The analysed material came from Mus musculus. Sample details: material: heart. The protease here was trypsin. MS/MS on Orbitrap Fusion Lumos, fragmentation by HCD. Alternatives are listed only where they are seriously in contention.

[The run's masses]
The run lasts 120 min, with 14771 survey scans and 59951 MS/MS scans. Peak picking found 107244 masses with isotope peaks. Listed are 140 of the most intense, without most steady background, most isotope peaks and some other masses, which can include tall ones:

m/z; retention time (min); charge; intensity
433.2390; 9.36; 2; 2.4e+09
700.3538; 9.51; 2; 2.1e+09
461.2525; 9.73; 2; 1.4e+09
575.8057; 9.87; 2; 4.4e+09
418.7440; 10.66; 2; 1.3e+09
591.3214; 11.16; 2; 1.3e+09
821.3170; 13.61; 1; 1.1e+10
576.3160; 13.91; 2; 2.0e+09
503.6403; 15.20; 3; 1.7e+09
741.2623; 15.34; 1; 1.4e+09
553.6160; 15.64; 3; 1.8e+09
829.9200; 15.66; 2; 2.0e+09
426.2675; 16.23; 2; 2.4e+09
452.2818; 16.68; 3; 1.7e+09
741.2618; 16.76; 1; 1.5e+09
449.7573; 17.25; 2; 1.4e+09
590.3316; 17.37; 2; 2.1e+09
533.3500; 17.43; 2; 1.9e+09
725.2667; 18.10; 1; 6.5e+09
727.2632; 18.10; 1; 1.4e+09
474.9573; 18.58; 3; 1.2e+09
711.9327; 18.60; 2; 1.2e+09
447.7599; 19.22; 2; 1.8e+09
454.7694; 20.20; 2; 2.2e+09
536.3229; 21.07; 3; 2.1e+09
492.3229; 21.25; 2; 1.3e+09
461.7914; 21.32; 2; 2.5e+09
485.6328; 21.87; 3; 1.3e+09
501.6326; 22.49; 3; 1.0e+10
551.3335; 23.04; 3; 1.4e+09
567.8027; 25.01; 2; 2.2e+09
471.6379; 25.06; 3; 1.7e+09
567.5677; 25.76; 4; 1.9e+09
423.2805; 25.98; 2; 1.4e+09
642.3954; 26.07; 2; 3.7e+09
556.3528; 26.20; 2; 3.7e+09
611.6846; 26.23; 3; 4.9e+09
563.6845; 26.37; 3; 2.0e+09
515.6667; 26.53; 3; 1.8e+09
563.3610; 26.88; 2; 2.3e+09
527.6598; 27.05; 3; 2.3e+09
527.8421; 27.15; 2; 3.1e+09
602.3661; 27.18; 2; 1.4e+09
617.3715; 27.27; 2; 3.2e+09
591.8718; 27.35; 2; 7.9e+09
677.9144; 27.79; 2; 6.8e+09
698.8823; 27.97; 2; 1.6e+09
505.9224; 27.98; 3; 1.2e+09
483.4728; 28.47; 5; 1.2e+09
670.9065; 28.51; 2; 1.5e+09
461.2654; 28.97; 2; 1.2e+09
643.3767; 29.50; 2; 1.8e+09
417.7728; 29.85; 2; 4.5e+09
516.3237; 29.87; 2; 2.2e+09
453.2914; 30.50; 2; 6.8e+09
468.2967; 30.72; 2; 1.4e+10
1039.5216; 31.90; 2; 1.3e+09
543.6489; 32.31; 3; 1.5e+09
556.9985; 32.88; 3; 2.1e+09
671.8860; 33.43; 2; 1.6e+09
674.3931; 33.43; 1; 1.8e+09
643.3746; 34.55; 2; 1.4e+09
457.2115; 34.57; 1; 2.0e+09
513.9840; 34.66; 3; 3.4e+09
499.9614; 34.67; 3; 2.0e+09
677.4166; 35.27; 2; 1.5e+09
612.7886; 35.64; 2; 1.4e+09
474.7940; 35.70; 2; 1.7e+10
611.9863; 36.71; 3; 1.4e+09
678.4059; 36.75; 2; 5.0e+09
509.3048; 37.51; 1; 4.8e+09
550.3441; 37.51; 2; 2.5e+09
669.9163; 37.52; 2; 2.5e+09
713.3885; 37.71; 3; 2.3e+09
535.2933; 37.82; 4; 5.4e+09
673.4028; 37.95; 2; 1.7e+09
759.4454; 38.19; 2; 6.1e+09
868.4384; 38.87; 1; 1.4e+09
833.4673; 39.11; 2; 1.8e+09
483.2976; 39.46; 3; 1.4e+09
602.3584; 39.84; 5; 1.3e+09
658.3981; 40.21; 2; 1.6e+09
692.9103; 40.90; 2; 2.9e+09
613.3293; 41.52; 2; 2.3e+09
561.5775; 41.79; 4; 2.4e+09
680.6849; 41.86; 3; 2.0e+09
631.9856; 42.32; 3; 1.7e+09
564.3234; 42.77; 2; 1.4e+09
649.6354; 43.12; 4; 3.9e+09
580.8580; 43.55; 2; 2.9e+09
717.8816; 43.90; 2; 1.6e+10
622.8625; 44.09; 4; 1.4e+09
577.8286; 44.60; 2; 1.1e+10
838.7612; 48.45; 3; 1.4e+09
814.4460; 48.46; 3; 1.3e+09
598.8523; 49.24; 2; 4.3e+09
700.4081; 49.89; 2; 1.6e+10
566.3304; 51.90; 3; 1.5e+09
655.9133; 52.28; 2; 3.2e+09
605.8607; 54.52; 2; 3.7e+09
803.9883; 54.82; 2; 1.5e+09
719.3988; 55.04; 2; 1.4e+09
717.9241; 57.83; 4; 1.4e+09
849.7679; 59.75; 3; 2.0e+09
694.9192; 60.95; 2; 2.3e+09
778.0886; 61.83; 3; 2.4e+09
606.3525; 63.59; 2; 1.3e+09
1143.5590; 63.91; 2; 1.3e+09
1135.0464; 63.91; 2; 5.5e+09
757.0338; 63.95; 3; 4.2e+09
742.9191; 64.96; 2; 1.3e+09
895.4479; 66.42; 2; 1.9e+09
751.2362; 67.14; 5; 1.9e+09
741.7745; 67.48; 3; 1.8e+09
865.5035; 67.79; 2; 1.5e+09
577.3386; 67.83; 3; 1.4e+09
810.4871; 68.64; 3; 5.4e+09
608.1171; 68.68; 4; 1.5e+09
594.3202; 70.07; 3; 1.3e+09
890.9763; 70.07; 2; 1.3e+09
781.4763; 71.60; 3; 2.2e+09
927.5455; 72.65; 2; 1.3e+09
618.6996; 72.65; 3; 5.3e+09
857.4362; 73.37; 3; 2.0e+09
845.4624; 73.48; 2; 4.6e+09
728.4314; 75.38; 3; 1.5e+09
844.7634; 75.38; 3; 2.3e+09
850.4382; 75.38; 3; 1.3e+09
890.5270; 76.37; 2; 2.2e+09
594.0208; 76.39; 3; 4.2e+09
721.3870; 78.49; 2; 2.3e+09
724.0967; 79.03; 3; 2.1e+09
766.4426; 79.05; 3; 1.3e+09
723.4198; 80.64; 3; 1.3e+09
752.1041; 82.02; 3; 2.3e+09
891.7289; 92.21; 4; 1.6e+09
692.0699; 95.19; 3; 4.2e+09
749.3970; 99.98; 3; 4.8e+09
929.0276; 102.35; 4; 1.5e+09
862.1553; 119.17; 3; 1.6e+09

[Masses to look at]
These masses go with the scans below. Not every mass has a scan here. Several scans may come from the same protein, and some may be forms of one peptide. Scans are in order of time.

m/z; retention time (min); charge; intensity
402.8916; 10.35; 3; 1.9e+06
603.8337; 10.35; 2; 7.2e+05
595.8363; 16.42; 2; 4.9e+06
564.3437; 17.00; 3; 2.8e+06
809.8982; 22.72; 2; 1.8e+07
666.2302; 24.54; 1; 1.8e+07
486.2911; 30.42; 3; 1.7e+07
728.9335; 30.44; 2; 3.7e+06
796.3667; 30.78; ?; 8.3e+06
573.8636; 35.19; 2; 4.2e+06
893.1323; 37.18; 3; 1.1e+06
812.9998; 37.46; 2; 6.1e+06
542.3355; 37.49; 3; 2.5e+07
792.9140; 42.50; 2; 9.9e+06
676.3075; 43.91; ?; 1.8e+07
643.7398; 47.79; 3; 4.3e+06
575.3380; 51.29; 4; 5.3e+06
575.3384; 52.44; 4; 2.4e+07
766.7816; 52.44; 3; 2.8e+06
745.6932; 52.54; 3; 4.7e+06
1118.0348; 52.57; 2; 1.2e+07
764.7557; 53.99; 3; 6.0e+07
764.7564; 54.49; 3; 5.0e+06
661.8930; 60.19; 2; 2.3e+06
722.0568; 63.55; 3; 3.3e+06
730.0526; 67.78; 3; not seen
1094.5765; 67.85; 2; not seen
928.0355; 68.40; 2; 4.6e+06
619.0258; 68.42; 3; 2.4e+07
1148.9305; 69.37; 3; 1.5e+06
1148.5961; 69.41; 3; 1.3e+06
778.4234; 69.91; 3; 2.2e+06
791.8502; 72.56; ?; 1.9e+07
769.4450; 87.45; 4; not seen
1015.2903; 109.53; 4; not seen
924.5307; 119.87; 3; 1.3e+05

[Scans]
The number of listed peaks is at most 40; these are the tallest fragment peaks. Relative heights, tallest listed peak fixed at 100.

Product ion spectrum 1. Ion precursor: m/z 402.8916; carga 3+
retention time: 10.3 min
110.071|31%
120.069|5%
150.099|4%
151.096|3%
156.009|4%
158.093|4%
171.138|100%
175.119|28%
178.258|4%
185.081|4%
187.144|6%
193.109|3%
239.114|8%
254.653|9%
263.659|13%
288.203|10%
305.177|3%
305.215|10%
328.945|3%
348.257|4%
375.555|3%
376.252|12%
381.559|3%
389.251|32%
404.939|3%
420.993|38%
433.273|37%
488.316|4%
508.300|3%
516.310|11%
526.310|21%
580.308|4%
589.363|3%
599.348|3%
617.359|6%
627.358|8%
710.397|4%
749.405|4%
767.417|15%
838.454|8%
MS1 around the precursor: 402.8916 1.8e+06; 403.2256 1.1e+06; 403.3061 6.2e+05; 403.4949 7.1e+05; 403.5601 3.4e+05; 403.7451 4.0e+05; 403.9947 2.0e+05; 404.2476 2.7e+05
Identified fragments:
y1 +R 175.119
y2 +L 288.203
y3 +T 389.251
y4 +H 526.310
y4++ 263.659
y5 +T 627.358
b1 +(tmtpro)-A 376.252
b2 +G 433.273
b3 +M(ox) 580.308
y1-NH3 158.093
y4-H2O 508.300
y4-H2O++ 254.653
y5-H2O++ 305.177
y6-CH4SO 710.397
y7-CH4SO 767.417
b3-CH4SO 516.310
b4-CH4SO 617.359
a1 348.257
prec-CH4SO+++ 381.559
TH internal 239.114
immonium H 110.071
intact tag 305.215
Proposed sequence: (tmtpro)-AGM(ox)THTLR
Confidence: confident

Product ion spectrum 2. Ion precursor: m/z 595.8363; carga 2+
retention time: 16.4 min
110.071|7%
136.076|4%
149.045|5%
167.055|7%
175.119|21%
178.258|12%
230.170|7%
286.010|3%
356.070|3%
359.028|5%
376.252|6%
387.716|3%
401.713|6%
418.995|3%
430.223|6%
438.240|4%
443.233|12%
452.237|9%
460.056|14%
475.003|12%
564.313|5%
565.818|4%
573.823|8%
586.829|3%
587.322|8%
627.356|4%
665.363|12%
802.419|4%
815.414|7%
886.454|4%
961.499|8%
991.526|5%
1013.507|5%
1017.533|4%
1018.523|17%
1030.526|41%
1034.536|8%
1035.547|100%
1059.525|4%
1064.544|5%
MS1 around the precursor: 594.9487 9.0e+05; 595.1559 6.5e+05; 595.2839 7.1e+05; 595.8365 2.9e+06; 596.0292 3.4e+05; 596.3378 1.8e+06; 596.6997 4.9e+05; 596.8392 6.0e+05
Against scan 1, this peptide measures about 15.99 Da lighter. Shared peaks include scan 1's b1, y1 and y5. Shifted by that mass: that scan's b3 to 564.313.
Identified fragments:
y1 +R 175.119
y5 627.356
y7 +GM 815.414
b1 +(tmtpro)-A 376.252
b3 +GM 564.313
b4 +T 665.363
b5 +H 802.419
b5++ 401.713
b6++ +T 452.237
b6-H2O++ 443.233
prec-H2O++ 586.829
prec-NH3++ 587.322
immonium H 110.071
Proposed sequence: (tmtpro)-AGMTHTLR
Confidence: confident

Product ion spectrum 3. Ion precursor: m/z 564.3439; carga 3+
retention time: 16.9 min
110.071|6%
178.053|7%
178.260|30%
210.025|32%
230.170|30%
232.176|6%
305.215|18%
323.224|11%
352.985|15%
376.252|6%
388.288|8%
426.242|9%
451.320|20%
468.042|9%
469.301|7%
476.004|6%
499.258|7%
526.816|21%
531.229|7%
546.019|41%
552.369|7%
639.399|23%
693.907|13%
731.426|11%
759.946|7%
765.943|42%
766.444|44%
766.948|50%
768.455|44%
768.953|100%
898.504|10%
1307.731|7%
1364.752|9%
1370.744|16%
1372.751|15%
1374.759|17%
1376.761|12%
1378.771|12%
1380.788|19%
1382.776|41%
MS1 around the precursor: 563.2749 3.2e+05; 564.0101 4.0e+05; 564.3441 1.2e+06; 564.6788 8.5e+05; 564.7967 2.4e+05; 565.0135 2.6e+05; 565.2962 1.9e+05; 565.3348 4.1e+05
Identified fragments:
y1 +K(tmtpro) 451.320
y2 +T 552.369
y3 +S 639.399
b1 +(tmtpro)-A 376.252
b3++ +K(tmtpro)E 469.301
b4++ +D 526.816
intact tag 305.215
Proposed sequence: (tmtpro)-AK(tmtpro)EDSTK(tmtpro)
Confidence: probable

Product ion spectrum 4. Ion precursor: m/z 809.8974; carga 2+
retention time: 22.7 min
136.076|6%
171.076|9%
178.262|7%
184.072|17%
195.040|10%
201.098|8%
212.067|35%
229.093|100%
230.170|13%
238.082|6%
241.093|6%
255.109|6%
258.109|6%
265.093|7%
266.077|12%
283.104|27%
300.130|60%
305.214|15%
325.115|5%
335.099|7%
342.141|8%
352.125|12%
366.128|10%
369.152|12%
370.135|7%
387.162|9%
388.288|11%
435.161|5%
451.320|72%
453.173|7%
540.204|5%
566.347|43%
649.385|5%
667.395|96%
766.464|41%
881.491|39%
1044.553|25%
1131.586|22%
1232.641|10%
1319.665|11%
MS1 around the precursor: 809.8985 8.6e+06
Identified fragments:
y1 +K(tmtpro) 451.320
y2 +D 566.347
y3 +T 667.395
y4 +V 766.464
y5 +D 881.491
y6 +Y 1044.553
y7 +S 1131.586
y8 +T 1232.641
y9 +S 1319.665
b2 +NN 229.093
b3 +A 300.130
b4 +S 387.162
y3-H2O 649.385
b2-NH3 212.067
b3-NH3 283.104
b4-H2O 369.152
b4-NH3 370.135
a2 201.098
SYD internal 366.128
immonium Y 136.076
intact tag 305.214
Proposed sequence: NNASTSYDVTDK(tmtpro)
Confidence: confident

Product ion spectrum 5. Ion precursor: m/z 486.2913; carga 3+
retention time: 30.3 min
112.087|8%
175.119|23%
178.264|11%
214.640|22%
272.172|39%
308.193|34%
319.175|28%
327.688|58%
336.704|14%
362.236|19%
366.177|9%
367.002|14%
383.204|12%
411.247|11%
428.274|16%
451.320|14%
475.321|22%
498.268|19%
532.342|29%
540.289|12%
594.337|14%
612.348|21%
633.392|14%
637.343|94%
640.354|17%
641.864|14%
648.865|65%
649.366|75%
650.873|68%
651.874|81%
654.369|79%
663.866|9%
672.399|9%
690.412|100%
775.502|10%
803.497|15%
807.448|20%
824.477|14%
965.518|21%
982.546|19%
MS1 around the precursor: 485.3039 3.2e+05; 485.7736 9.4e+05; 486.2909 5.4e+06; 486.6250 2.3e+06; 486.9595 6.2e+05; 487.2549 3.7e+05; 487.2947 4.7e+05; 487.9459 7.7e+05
Identified fragments:
y1 +R 175.119
y2 +P 272.172
y3 +R 428.274
y3++ 214.640
y5 +PE 654.369
y5++ 327.688
y7 +GL 824.477
y9 +GT 982.546
b1 +(tmtpro)-G 362.236
b2 +L 475.321
b3 +G 532.342
b4 +T 633.392
b5 +G 690.412
b6 +L 803.497
y3-NH3 411.247
y4-NH3 540.289
y5-NH3 637.343
y5-NH3++ 319.175
y7-NH3 807.448
y9-NH3 965.518
b5-H2O 672.399
a6 775.502
PER internal 383.204
immonium R-NH3 112.087
Proposed sequence: (tmtpro)-GLGTGLPERPR
Confidence: confident

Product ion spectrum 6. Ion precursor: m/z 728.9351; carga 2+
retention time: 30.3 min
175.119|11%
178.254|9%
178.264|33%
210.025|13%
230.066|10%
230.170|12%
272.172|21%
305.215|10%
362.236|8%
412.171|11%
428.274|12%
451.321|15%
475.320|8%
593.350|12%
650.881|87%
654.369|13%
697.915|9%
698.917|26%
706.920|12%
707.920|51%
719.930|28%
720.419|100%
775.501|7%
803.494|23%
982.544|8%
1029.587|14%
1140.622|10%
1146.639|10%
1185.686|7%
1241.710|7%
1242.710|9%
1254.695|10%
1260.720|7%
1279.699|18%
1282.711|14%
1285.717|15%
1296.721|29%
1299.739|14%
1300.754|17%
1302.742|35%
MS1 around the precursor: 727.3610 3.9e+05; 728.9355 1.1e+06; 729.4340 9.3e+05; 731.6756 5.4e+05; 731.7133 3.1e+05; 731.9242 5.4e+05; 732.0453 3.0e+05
The same neutral mass as scan 5, in a different charge state and at about the same time. Recurring here: scan 5's b1, b2, b6, y1, y2, y3, y5 and y9.
Identified fragments:
y1 +R 175.119
y2 +P 272.172
y3 +R 428.274
y5 +PE 654.369
y9 982.544
b1 +(tmtpro)-G 362.236
b2 +L 475.320
b6 803.494
b8 +PE 1029.587
b9 +R 1185.686
b9++ 593.350
a6 775.501
prec-H2O++ 719.930
prec-NH3++ 720.419
intact tag 305.215
Proposed sequence: (tmtpro)-GLGTGLPERPR
Confidence: confident

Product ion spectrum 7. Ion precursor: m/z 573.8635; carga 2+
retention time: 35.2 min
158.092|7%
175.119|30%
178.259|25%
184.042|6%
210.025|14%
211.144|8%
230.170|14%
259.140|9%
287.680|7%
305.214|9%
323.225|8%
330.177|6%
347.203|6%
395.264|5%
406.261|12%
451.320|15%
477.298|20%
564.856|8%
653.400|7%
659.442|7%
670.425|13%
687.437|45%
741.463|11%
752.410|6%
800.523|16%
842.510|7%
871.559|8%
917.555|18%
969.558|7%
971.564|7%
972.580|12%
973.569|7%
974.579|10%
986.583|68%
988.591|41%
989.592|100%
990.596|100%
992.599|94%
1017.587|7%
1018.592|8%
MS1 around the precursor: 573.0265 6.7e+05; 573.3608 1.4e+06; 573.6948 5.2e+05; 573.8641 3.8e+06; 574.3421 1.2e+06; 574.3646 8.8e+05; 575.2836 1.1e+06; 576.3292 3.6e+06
Identified fragments:
y1 +R 175.119
y3 +AT 347.203
y6 +PLI 670.425
y7 +A 741.463
b1 +(tmtpro)-T 406.261
b2 +A 477.298
b4 +PL 687.437
b5 +I 800.523
b6 +A 871.559
y1-NH3 158.092
y2-NH3 259.140
y3-NH3 330.177
y6-NH3 653.400
a4 659.442
prec-H2O++ 564.856
APLI internal 395.264
intact tag 305.214
Proposed sequence: (tmtpro)-TAPLIATR
Confidence: confident

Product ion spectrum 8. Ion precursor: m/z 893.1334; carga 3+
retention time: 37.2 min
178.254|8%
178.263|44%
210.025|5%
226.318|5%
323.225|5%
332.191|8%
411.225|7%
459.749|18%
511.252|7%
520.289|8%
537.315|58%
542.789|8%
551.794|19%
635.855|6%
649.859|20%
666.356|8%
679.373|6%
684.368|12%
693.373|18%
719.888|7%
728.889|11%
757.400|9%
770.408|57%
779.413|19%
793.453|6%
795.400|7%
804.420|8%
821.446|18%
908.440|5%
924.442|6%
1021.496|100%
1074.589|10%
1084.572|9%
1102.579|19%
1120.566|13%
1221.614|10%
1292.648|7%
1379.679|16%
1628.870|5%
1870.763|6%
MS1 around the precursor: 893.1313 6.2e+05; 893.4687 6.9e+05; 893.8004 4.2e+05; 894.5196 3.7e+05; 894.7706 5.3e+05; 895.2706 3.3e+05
Identified fragments:
y5 537.315
y6 +E 666.356
y7 +E 795.400
y8 +E 924.442
y9 +P 1021.496
y9++ 511.252
y10 +V 1120.566
y11 +T 1221.614
y12 +A 1292.648
y13 +S 1379.679
b3++ +(tmtpro)-RSD 332.191
b5 +SA 821.446
b5++ 411.225
b6++ +P 459.749
b8 +PS 1102.579
b8++ 551.794
b10++ +PV 649.859
b11++ +S 693.373
b12++ +A 728.889
b13++ +T 779.413
y5-NH3 520.289
b5-NH3 804.420
b8-H2O 1084.572
b8-H2O++ 542.789
b11-H2O++ 684.368
b12-H2O++ 719.888
b13-H2O++ 770.408
a5 793.453
a8 1074.589
Proposed sequence: (tmtpro)-RSDSAPPSPVSATVPEEEPPAPR
Confidence: confident

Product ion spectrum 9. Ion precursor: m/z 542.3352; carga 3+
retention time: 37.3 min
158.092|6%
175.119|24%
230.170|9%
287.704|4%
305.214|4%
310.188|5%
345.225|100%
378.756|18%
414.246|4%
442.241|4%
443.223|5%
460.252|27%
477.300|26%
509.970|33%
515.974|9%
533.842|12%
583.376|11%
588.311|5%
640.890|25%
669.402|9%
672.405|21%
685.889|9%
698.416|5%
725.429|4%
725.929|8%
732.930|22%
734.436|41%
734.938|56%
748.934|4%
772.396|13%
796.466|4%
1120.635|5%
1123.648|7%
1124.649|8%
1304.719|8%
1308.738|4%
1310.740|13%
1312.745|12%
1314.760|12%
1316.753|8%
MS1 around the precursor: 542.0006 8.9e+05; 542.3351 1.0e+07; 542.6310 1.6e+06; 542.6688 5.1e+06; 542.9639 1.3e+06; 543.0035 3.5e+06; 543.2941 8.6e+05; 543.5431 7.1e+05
Identified fragments:
y1 +R 175.119
y3 +GL 345.225
y4 +N(deam) 460.252
y6 +IV 672.405
b3++ +(tmtpro)-TK(tmtpro)D 477.300
b4++ +I 533.842
b5++ +V 583.376
b6++ +N(deam) 640.890
b7++ +G 669.402
y1-NH3 158.092
y4-H2O 442.241
y4-NH3 443.223
intact tag 305.214
Proposed sequence: (tmtpro)-TK(tmtpro)DIVN(deam)GLR
Confidence: confident

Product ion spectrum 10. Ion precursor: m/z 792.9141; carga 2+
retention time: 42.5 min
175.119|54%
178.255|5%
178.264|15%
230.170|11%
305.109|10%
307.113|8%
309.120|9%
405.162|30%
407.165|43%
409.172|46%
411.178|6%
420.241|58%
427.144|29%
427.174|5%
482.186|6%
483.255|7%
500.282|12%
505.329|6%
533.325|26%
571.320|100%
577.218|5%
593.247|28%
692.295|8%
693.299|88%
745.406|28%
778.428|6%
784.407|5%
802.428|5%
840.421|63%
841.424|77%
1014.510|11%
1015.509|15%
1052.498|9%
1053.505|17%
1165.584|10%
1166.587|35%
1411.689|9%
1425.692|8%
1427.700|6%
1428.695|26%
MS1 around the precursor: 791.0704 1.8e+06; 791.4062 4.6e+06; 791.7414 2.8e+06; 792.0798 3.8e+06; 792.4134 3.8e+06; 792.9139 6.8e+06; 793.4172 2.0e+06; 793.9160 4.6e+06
Identified fragments:
y1 +R 175.119
y4 +PID 500.282
y5 +A 571.320
y8 +GPD 840.421
y10 +PD 1052.498
y11 +L 1165.584
b1 +(tmtpro)-D 420.241
b2 +L 533.325
b4 +PD 745.406
b5 +G 802.428
b7 +PD 1014.510
y4-NH3 483.255
a2 505.329
prec-NH3++ 784.407
PDGPD internal 482.186
Proposed sequence: (tmtpro)-DLPDGPDAPIDR
Confidence: confident

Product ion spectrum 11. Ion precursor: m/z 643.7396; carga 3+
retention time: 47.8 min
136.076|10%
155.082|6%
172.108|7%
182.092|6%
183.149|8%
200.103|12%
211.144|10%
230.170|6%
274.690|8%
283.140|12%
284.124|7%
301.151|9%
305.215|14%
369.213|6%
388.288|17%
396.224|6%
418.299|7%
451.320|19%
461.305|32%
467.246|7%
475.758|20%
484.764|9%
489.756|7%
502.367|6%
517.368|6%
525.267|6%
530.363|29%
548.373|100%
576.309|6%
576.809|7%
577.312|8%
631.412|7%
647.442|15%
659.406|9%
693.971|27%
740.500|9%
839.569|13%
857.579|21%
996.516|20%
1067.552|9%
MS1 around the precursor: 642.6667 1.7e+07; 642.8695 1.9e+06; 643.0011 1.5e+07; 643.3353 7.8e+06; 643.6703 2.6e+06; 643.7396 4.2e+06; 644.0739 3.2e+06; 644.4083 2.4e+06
Identified fragments:
y1 +K(tmtpro) 451.320
y2 +P 548.373
y2++ 274.690
y3 +V 647.442
y5 +PI 857.579
y7++ +PK(tmtpro) 693.971
b2 +QA 200.103
b3 +T 301.151
y2-H2O 530.363
b2-H2O 182.092
b3-H2O 283.140
b3-NH3 284.124
b4-H2O 396.224
b5-H2O 525.267
a2 172.108
PI-CO internal 183.149
PI internal 211.144
EPK(tmtpro) internal 659.406
PK(tmtpro)PI internal 740.500
PK(tmtpro)PIV internal 839.569
intact tag 305.215
Proposed sequence: QATLEPK(tmtpro)PIVPK(tmtpro)
Confidence: confident

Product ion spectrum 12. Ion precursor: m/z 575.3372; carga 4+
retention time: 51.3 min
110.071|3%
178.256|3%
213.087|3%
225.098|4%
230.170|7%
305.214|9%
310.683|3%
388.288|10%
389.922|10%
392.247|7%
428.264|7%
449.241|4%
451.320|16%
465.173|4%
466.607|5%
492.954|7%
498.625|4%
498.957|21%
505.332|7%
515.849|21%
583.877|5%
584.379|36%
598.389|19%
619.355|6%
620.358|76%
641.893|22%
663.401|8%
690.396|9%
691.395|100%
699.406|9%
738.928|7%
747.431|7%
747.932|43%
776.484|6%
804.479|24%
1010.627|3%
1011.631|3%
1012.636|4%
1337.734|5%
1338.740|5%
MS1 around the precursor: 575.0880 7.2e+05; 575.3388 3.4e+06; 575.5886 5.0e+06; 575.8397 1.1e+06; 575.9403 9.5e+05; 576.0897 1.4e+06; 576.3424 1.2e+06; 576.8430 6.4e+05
Identified fragments:
y1 +K(tmtpro) 451.320
y2 +F 598.389
y3++ +K(tmtpro) 515.849
y4++ +H 584.379
y4+++ 389.922
y5++ +N(deam) 641.893
y5+++ 428.264
y6++ +D 699.406
y6+++ 466.607
y7++ +P 747.932
y7+++ 498.957
b1 +(tmtpro)-S 392.247
b2 +L 505.332
b3 +D 620.358
b4 +A 691.395
b5 +I 804.479
y6-H2O++ 690.396
y7-H2O++ 738.928
a4 663.401
a5 776.484
PD internal 213.087
PDN(deam)H internal 465.173
immonium H 110.071
intact tag 305.214
Proposed sequence: (tmtpro)-SLDAIPDN(deam)HK(tmtpro)FK(tmtpro)
Confidence: confident

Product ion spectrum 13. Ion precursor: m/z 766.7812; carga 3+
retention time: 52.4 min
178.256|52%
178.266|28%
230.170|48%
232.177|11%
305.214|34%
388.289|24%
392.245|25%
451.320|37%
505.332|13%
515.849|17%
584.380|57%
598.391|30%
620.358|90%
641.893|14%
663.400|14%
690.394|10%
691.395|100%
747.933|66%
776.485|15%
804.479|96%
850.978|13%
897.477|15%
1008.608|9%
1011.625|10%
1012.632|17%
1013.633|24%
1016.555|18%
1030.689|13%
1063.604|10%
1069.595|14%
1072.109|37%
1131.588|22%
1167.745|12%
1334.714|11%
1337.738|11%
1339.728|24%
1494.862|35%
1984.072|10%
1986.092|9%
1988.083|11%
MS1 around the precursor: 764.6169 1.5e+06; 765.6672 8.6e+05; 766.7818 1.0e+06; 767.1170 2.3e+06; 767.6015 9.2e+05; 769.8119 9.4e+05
Same neutral mass as scan 12, in a different charge state. Recurring here: that scan's b4, b5, y1, y2, y3++, y4++, y5++ and y7++.
Identified fragments:
y1 +K(tmtpro) 451.320
y2 +F 598.391
y3 +K(tmtpro) 1030.689
y3++ 515.849
y4 +H 1167.745
y4++ 584.380
y5++ +N(deam) 641.893
y7 +PD 1494.862
y7++ 747.933
b1 +(tmtpro)-S 392.245
b2 +L 505.332
b3 +D 620.358
b4 +A 691.395
b5 +I 804.479
b7 +PD 1016.555
b8 +N(deam) 1131.588
b10++ +HK(tmtpro) 850.978
y6-H2O++ 690.394
a4 663.400
a5 776.485
PDN(deam)HK(tmtpro) internal 897.477
intact tag 305.214
Proposed sequence: (tmtpro)-SLDAIPDN(deam)HK(tmtpro)FK(tmtpro)
Confidence: confident

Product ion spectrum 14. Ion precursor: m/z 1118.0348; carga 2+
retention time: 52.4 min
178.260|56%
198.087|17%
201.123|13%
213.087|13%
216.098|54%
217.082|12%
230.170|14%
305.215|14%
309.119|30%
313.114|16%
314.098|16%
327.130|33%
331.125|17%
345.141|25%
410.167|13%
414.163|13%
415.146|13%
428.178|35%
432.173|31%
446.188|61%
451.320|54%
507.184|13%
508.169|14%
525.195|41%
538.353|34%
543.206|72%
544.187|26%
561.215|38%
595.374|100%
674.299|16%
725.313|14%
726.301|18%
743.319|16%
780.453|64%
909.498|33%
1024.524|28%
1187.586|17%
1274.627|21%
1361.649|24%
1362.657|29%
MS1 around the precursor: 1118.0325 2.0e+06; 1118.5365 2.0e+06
Identified fragments:
y1 +K(tmtpro) 451.320
y2 +S 538.353
y3 +G 595.374
y5 +GQ 780.453
y6 +E 909.498
y7 +D 1024.524
y8 +Y 1187.586
y9 +S 1274.627
y10 +S 1361.649
b3 +(ac)-STN 345.141
b4 +T 446.188
b5 +D 561.215
b6 +L 674.299
b2-H2O 213.087
b3-H2O 327.130
b4-H2O 428.178
b5-H2O 543.206
b5-NH3 544.187
b7-H2O 743.319
TN-H2O internal 198.087
LS internal 201.123
TN internal 216.098
TD internal 217.082
NTD-H2O internal 313.114
NTD internal 331.125
TNTD internal 432.173
intact tag 305.215
y10 iso1 1362.657
Proposed sequence: (ac)-STNTDLSLSSYDEGQGSK(tmtpro)
Confidence: confident

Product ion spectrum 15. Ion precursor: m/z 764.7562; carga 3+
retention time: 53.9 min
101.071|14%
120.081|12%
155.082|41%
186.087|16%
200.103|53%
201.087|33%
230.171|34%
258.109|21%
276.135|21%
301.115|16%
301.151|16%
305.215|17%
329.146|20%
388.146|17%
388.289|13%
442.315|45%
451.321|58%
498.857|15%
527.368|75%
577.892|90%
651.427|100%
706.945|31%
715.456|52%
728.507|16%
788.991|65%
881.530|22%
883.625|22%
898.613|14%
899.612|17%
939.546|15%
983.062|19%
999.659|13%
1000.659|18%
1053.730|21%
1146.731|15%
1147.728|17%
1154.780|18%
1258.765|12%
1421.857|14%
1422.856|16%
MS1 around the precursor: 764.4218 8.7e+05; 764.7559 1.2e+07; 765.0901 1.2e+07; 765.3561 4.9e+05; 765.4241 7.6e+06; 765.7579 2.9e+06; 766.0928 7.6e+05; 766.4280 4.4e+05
Identified fragments:
y1 +K(tmtpro) 451.321
y2 +K(tmtpro) 883.625
y2++ 442.315
y3++ +I 498.857
y4 +G 1053.730
y4++ 527.368
y5 +T 1154.780
y5++ 577.892
y6++ +F 651.427
y7++ +Q 715.456
y8++ +F 788.991
y10++ +GQ 881.530
b3 +AGA 200.103
b4 +E 329.146
y7-NH3++ 706.945
a2 101.071
a4 301.151
GQ internal 186.087
AE internal 201.087
GAE internal 258.109
QF internal 276.135
DGQ internal 301.115
SDGQ internal 388.146
immonium F 120.081
intact tag 305.215
Proposed sequence: AGAESDGQFQFTGIK(tmtpro)K(tmtpro)
Confidence: confident

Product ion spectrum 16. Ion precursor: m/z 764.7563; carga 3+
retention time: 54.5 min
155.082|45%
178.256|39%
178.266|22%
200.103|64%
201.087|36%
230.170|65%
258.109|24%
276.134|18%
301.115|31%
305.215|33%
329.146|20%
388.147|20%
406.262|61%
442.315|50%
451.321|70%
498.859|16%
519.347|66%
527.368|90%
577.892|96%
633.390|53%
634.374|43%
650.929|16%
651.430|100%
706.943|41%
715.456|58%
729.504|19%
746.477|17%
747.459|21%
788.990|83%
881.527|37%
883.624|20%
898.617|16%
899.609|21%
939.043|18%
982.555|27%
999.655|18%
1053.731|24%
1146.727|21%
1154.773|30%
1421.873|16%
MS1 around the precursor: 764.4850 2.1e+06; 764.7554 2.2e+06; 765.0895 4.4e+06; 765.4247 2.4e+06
Same precursor as scan 15. The peaks in common include that scan's y4, y4++, y5, y5++, y6++, y7++, y8++ and y10++.
Identified fragments:
y1 +K(tmtpro) 451.321
y2 +K(tmtpro) 883.624
y2++ 442.315
y3++ +I 498.859
y4 +G 1053.731
y4++ 527.368
y5 +T 1154.773
y5++ 577.892
y6++ +F 651.430
y7++ +Q 715.456
y8++ +F 788.990
y10++ +GQ 881.527
y11++ +D 939.043
y12++ +S 982.555
b3 +AGA 200.103
b4 +E 329.146
y7-NH3++ 706.943
AE internal 201.087
GAE internal 258.109
QF internal 276.134
DGQ internal 301.115
SDGQ internal 388.147
intact tag 305.215
Proposed sequence: AGAESDGQFQFTGIK(tmtpro)K(tmtpro)
Confidence: confident

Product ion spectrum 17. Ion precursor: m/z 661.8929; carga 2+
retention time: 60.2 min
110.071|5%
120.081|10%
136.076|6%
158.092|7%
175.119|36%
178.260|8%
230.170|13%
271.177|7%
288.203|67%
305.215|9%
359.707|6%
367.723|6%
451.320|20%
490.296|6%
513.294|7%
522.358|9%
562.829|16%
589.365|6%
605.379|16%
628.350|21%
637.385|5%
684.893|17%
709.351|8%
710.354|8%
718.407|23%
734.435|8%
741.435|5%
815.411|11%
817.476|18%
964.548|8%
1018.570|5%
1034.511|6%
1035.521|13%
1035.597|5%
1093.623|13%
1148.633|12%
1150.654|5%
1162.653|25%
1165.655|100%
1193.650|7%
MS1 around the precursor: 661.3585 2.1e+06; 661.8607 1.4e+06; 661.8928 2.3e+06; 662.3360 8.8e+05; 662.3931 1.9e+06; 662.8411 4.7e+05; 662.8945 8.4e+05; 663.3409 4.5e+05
Identified fragments:
y1 +R 175.119
y2 +L 288.203
y5 +VFA 605.379
b2 +(tmtpro)-GQ 490.296
b3 +V 589.365
b4 +E 718.407
b5 +V 817.476
b6 +F 964.548
y1-NH3 158.092
y2-NH3 271.177
immonium F 120.081
intact tag 305.215
Proposed sequence: (tmtpro)-GQVEVFALR
Confidence: confident

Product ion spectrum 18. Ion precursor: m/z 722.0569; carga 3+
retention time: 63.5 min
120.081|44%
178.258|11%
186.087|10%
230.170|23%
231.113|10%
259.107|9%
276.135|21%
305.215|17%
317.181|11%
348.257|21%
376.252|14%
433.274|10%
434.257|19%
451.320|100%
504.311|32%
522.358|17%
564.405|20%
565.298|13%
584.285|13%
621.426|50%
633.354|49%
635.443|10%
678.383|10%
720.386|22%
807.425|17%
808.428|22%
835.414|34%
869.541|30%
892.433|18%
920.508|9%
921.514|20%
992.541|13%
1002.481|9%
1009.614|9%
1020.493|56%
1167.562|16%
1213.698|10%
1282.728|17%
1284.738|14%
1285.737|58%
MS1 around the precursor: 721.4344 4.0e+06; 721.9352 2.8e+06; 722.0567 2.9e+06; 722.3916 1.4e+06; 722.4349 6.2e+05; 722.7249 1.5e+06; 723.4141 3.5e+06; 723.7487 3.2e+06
Identified fragments:
y1 +K(tmtpro) 451.320
y2 +I 564.405
y3 +G 621.426
y5 +FT 869.541
b1 +(tmtpro)-A 376.252
b2 +G 433.274
b3 +A 504.311
b4 +E 633.354
b5 +S 720.386
b6 +D 835.414
b7 +G 892.433
b8 +Q 1020.493
b9 +F 1167.562
b8-H2O 1002.481
a1 348.257
GQ internal 186.087
QF internal 276.135
immonium F 120.081
intact tag 305.215
Proposed sequence: (tmtpro)-AGAESDGQFQFTGIK(tmtpro)
Confidence: confident
Another precursor seems to contribute: (tmtpro)-EMLELAK(tmtpro) (2+), giving y2 522.358, b2 565.298, y3 635.443, b3 678.383, b4 807.425, b5 920.508

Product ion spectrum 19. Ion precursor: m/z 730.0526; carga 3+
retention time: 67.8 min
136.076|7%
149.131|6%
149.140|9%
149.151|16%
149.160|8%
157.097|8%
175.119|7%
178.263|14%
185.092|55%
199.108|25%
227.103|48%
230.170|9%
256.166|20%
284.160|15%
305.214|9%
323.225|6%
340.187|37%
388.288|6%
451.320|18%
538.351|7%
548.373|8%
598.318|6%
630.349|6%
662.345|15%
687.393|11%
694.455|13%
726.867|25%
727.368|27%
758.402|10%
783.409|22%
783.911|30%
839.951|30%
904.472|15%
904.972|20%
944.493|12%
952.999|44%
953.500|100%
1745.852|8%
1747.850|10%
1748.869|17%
Identified fragments:
y1 +K(tmtpro) 451.320
y2 +S 538.351
y3 +R 694.455
y7++ 598.318
y8++ +Q 662.345
y9++ +E 726.867
y10++ +L 783.409
y11++ +L 839.951
y12++ +E 904.472
y13++ +P 952.999
b2 +(ac)-AA 185.092
b3 +V 284.160
y13-NH3++ 944.493
a2 157.097
a3 256.166
PE-CO internal 199.108
PE internal 227.103
PEL internal 340.187
intact tag 305.214
y9++ iso1 727.368
y10++ iso1 783.911
y12++ iso1 904.972
y13++ iso1 953.500
Proposed sequence: (ac)-AAVPELLEQQEEDRSK(tmtpro)
Confidence: confident

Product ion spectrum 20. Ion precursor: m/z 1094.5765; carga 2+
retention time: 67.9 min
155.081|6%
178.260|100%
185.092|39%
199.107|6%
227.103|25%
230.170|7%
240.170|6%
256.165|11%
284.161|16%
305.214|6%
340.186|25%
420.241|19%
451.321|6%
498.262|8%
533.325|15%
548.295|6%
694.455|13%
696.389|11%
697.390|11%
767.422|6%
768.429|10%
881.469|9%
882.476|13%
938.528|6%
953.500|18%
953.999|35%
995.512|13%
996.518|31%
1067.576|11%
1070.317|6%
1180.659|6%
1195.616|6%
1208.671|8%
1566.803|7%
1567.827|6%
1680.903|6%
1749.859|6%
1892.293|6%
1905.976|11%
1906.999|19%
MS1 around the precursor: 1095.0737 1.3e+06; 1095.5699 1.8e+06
Same neutral mass as scan 19, in a different charge state and at about the same time. The peaks in common include scan 19's b2, b3, y1 and y3.
Identified fragments:
y1 +K(tmtpro) 451.321
y3 +RS 694.455
y5 +ED 938.528
y6 +E 1067.576
y7 +Q 1195.616
b2 +(ac)-AA 185.092
b3 +V 284.161
a3 256.165
intact tag 305.214
Proposed sequence: (ac)-AAVPELLEQQEEDRSK(tmtpro)
Confidence: probable

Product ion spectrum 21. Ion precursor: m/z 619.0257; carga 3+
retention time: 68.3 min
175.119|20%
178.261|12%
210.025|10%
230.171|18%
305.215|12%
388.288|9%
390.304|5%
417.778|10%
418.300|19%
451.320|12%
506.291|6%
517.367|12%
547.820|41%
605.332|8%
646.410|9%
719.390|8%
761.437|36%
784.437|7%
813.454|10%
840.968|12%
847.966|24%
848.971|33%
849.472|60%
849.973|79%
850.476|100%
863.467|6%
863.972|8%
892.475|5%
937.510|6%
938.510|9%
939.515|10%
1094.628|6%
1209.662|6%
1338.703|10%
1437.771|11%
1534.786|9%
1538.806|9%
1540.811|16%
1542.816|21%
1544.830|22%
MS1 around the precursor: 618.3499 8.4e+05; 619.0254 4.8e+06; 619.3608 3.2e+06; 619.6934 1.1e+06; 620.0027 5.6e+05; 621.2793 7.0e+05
Identified fragments:
y1 +R 175.119
y4++ +NK(tmtpro)I 417.778
y6 +ME 1094.628
y6++ 547.820
y7 +D 1209.662
y7++ 605.332
y8 +E 1338.703
y9 +V 1437.771
y9++ 719.390
b1 +(tmtpro)-L 418.300
b2 +V 517.367
b3 +E 646.410
b4 +D 761.437
b5 +M 892.475
b8++ +ENK(tmtpro) 784.437
a1 390.304
intact tag 305.215
Proposed sequence: (tmtpro)-LVEDMENK(tmtpro)IR
Confidence: confident

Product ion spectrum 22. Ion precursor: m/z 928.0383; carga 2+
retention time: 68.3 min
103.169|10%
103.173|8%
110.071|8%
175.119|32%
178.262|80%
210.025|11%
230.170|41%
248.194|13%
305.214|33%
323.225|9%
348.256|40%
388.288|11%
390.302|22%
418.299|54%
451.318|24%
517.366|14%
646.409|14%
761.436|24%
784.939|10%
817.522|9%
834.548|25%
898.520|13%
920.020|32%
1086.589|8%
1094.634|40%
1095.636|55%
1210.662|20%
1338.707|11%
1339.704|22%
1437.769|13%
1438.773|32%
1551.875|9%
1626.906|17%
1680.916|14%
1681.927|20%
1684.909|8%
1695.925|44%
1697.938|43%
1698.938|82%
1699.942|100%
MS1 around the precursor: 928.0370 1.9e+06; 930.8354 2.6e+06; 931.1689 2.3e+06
The same neutral mass as scan 21, in a different charge state and at about the same time. Shared peaks include that scan's b1, b2, b3, b4, y1, y6, y8 and y9.
Identified fragments:
y1 +R 175.119
y4 +NK(tmtpro)I 834.548
y6 +ME 1094.634
y8 +ED 1338.707
y9 +V 1437.769
b1 +(tmtpro)-L 418.299
b2 +V 517.366
b3 +E 646.409
b4 +D 761.436
y4-NH3 817.522
a1 390.302
intact tag 305.214
Proposed sequence: (tmtpro)-LVEDMENK(tmtpro)IR
Confidence: confident

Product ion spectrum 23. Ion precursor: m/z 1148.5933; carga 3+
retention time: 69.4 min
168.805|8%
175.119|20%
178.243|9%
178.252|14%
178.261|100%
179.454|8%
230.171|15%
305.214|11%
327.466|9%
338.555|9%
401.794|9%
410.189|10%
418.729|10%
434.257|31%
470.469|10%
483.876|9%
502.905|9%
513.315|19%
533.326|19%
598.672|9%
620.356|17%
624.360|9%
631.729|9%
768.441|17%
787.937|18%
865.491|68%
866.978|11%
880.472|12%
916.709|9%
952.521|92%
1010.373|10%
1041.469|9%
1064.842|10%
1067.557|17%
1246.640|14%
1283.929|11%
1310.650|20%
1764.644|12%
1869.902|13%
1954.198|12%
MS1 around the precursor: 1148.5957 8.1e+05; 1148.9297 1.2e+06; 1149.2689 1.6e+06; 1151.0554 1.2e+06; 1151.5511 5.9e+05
Identified fragments:
y1 +R 175.119
y4 +PLQ 513.315
y7 +PAS 768.441
y8 +P 865.491
y9 +S 952.521
y10 +D 1067.557
y12 +GW 1310.650
y19 1869.902
b1 +(tmtpro)-E 434.257
b2 +V 533.326
b3 +S 620.356
b5 +PY 880.472
b8++ +FK(tmtpro)N(deam) 787.937
b10++ +SA 866.978
b18++ 1246.640
intact tag 305.214
Proposed sequence: (tmtpro)-EVSPYFK(tmtpro)N(deam)SAGGTSVGWDSPPASPLQR
Confidence: confident

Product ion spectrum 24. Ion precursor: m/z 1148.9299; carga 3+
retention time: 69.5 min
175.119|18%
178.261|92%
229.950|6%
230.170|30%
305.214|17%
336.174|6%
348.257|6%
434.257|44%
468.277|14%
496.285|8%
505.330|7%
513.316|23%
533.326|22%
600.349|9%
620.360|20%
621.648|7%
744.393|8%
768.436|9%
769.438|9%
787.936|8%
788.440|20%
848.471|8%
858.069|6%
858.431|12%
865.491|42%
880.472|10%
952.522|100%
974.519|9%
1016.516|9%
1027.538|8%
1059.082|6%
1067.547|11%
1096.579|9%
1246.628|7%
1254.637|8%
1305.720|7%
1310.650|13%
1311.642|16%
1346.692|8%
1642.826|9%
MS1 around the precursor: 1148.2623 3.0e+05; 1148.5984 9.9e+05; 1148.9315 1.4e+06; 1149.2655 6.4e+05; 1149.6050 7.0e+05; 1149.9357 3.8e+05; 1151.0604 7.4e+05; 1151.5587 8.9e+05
Identified fragments:
y1 +R 175.119
y4 +PLQ 513.316
y5 +S 600.349
y7 +PA 768.436
y8 +P 865.491
y9 +S 952.522
y10 +D 1067.547
y12 +GW 1310.650
b1 +(tmtpro)-E 434.257
b2 +V 533.326
b3 +S 620.360
b5 +PY 880.472
b6 +F 1027.538
b8++ +K(tmtpro)N(deam) 787.936
b13++ 974.519
b18++ 1246.628
y4-NH3 496.285
y8-NH3 848.471
a2 505.330
intact tag 305.214
y7 iso1 769.438
b8++ iso1 788.440
y12 iso1 1311.642
Proposed sequence: (tmtpro)-EVSPYFK(tmtpro)N(deam)SAGGTSVGWDSPPASPLQR at M+1
Confidence: probable

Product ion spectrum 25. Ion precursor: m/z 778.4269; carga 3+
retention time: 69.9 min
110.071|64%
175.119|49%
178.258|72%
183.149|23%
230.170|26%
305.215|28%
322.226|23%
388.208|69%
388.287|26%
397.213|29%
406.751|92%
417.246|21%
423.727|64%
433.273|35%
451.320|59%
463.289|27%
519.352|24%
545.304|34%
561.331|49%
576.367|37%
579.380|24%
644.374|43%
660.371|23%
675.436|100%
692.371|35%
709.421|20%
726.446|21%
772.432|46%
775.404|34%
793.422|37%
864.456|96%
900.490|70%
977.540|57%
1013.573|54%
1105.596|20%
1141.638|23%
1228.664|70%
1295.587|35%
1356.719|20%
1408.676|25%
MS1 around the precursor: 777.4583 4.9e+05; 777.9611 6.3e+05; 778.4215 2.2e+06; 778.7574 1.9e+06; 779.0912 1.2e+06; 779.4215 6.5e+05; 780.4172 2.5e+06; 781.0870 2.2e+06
Identified fragments:
y1 +R 175.119
y3 +LE 417.246
y4 +Q 545.304
y5 +V 644.374
y6 +Q 772.432
y7 +Q 900.490
y8 +L 1013.573
y9 +Q 1141.638
y10 +S 1228.664
y11 +Q 1356.719
b1 +(tmtpro)-Q 433.273
b2 +Q 561.331
b3 +M 692.371
b4 +T 793.422
b5 +A 864.456
b6 +L 977.540
b7 +Q 1105.596
b4-H2O 775.404
intact tag 305.215
Proposed sequence: (tmtpro)-QQMTALQSQLQQVQLER
Confidence: confident

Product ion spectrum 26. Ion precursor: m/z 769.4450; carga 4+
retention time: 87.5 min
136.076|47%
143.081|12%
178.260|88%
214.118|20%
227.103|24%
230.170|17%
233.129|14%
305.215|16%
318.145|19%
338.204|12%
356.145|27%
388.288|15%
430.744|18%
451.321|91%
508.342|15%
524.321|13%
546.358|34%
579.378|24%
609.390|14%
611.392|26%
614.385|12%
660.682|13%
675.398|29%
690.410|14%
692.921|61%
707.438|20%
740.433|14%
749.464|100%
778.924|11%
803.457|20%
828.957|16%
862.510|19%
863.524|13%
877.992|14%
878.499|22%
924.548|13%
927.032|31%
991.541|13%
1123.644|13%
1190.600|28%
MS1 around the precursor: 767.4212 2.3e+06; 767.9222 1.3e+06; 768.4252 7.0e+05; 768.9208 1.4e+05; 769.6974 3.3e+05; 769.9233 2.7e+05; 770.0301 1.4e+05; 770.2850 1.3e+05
Identified fragments:
y1 +K(tmtpro) 451.321
y2 +Q 579.378
y3 +Q 707.438
y5 +GV 863.524
y7 +PY 1123.644
b5++ 611.392
b6++ +Y 692.921
b7++ +L 749.464
b9++ +PE 862.510
b10++ +E 927.032
y3-NH3 690.410
PE internal 227.103
PYG internal 318.145
PEE internal 356.145
immonium Y 136.076
intact tag 305.215
Proposed sequence: (tmtpro)-EK(tmtpro)LLEYLPEEVPYGVQQK(tmtpro)
Confidence: confident

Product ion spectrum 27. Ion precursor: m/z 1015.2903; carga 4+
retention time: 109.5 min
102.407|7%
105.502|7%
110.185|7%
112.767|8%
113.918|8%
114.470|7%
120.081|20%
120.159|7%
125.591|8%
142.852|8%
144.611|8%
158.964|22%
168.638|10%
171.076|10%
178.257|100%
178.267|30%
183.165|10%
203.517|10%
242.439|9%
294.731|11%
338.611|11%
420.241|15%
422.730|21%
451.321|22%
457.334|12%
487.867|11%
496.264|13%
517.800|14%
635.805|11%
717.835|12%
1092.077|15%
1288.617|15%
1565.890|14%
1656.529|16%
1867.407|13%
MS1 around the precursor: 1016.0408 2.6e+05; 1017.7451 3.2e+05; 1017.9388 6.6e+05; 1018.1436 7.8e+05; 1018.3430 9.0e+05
Identified fragments: no ion series assigned
Proposed sequence: no peptide assigned

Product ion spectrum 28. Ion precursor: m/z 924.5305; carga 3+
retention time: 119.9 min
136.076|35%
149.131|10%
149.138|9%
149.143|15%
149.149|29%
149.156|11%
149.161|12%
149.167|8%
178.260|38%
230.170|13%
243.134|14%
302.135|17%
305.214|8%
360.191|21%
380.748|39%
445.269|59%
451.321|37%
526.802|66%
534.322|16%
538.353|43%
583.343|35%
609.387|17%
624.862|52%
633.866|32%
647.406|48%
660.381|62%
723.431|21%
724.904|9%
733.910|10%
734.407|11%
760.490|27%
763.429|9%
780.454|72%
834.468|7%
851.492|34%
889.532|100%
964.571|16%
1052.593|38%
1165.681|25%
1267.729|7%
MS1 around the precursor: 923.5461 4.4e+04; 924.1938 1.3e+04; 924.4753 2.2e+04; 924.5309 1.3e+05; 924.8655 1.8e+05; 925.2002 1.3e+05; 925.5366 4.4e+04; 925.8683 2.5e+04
Identified fragments:
y1 +K(tmtpro) 451.321
y2 +S 538.353
y3 +A 609.387
y4 +N 723.431
y5 +G 780.454
y6 +A 851.492
y7 +L 964.571
b3 +(tmtpro)-SAA 534.322
b4 +I 647.406
b5 +L 760.490
b6 +E 889.532
b7 +Y 1052.593
b8 +L 1165.681
y5-NH3 763.429
y6-NH3 834.468
b2-H2O 445.269
LE internal 243.134
TAE internal 302.135
immonium Y 136.076
intact tag 305.214
Proposed sequence: (tmtpro)-SAAILEYLTAEVLELAGNASK(tmtpro)
Confidence: confident

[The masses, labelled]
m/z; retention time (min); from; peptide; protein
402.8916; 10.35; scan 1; (tmtpro)-AGM(ox)THTLR; Rpl3l
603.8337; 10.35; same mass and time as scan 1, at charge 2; (tmtpro)-AGM(ox)THTLR; Rpl3l
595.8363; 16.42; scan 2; (tmtpro)-AGMTHTLR; Rpl3l
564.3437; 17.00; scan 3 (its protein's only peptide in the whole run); (tmtpro)-AK(tmtpro)EDSTK(tmtpro); Timm21 (rests on one peptide)
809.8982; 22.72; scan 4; NNASTSYDVTDK(tmtpro); Rpl3l
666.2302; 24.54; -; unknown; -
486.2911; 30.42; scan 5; (tmtpro)-GLGTGLPERPR; Jph2
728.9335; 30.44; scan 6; (tmtpro)-GLGTGLPERPR; Jph2
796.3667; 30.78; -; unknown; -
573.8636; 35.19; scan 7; (tmtpro)-TAPLIATR; a variant or close relative of Snta1
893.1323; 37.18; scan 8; (tmtpro)-RSDSAPPSPVSATVPEEEPPAPR; Jph2
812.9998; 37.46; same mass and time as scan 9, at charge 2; (tmtpro)-TK(tmtpro)DIVN(deam)GLR; Capzb
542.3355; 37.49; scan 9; (tmtpro)-TK(tmtpro)DIVN(deam)GLR; Capzb
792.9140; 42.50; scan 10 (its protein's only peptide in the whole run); (tmtpro)-DLPDGPDAPIDR; Snap29 (rests on one peptide)
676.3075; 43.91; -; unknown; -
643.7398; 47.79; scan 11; QATLEPK(tmtpro)PIVPK(tmtpro); Jph2
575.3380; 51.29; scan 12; (tmtpro)-SLDAIPDN(deam)HK(tmtpro)FK(tmtpro); Capzb
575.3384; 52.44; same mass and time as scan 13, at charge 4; (tmtpro)-SLDAIPDN(deam)HK(tmtpro)FK(tmtpro); Capzb
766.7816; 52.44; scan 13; (tmtpro)-SLDAIPDN(deam)HK(tmtpro)FK(tmtpro); Capzb
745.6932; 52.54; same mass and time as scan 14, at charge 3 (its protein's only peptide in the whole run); (ac)-STNTDLSLSSYDEGQGSK(tmtpro); Higd1a (rests on one peptide)
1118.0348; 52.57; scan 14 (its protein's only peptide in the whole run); (ac)-STNTDLSLSSYDEGQGSK(tmtpro); Higd1a (rests on one peptide)
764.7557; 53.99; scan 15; AGAESDGQFQFTGIK(tmtpro)K(tmtpro); Atp5mk
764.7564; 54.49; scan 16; AGAESDGQFQFTGIK(tmtpro)K(tmtpro); Atp5mk
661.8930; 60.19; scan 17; (tmtpro)-GQVEVFALR; Grwd1
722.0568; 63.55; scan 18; (tmtpro)-AGAESDGQFQFTGIK(tmtpro); Atp5mk
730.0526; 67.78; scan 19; (ac)-AAVPELLEQQEEDRSK(tmtpro); Snx5
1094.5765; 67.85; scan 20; (ac)-AAVPELLEQQEEDRSK(tmtpro); Snx5
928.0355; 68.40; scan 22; (tmtpro)-LVEDMENK(tmtpro)IR; Capzb
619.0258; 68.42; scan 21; (tmtpro)-LVEDMENK(tmtpro)IR; Capzb
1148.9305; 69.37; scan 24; (tmtpro)-EVSPYFK(tmtpro)N(deam)SAGGTSVGWDSPPASPLQR at M+1; Snta1
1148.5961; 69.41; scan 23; (tmtpro)-EVSPYFK(tmtpro)N(deam)SAGGTSVGWDSPPASPLQR; Snta1
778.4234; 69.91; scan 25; (tmtpro)-QQMTALQSQLQQVQLER; Golga3
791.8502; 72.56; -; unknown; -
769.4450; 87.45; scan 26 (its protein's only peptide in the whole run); (tmtpro)-EK(tmtpro)LLEYLPEEVPYGVQQK(tmtpro); Eral1 (rests on one peptide)
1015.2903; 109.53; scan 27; unknown; -
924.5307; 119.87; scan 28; (tmtpro)-SAAILEYLTAEVLELAGNASK(tmtpro); H2az1 (or a close relative)

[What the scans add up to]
- Scans 1, 2 and 4: 2 peptides of Large ribosomal subunit protein uL3-like (Rpl3l, E9PWZ3). These scans cover residues 51-58 and 301-312 of its 407 residues.
- Scans 5, 6, 8 and 11: 3 peptides of Junctophilin-2 (Jph2, Q9ET78). These scans cover residues 450-460, 590-612 and 619-630 of its 696 residues.
- Scans 7, 23 and 24: 2 peptides of Alpha-1-syntrophin (Snta1, Q61234) or of its close relatives.
- Scans 9, 12, 13, 21 and 22: 3 peptides of F-actin-capping protein subunit beta (Capzb, P47757). These scans cover residues 216-225 and 236-256 of its 277 residues.
- Scans 15, 16 and 18: 2 peptides of ATP synthase F(0) complex subunit k, mitochondrial (Atp5mk, Q78IK2). These scans cover residues 2-17 of its 58 residues.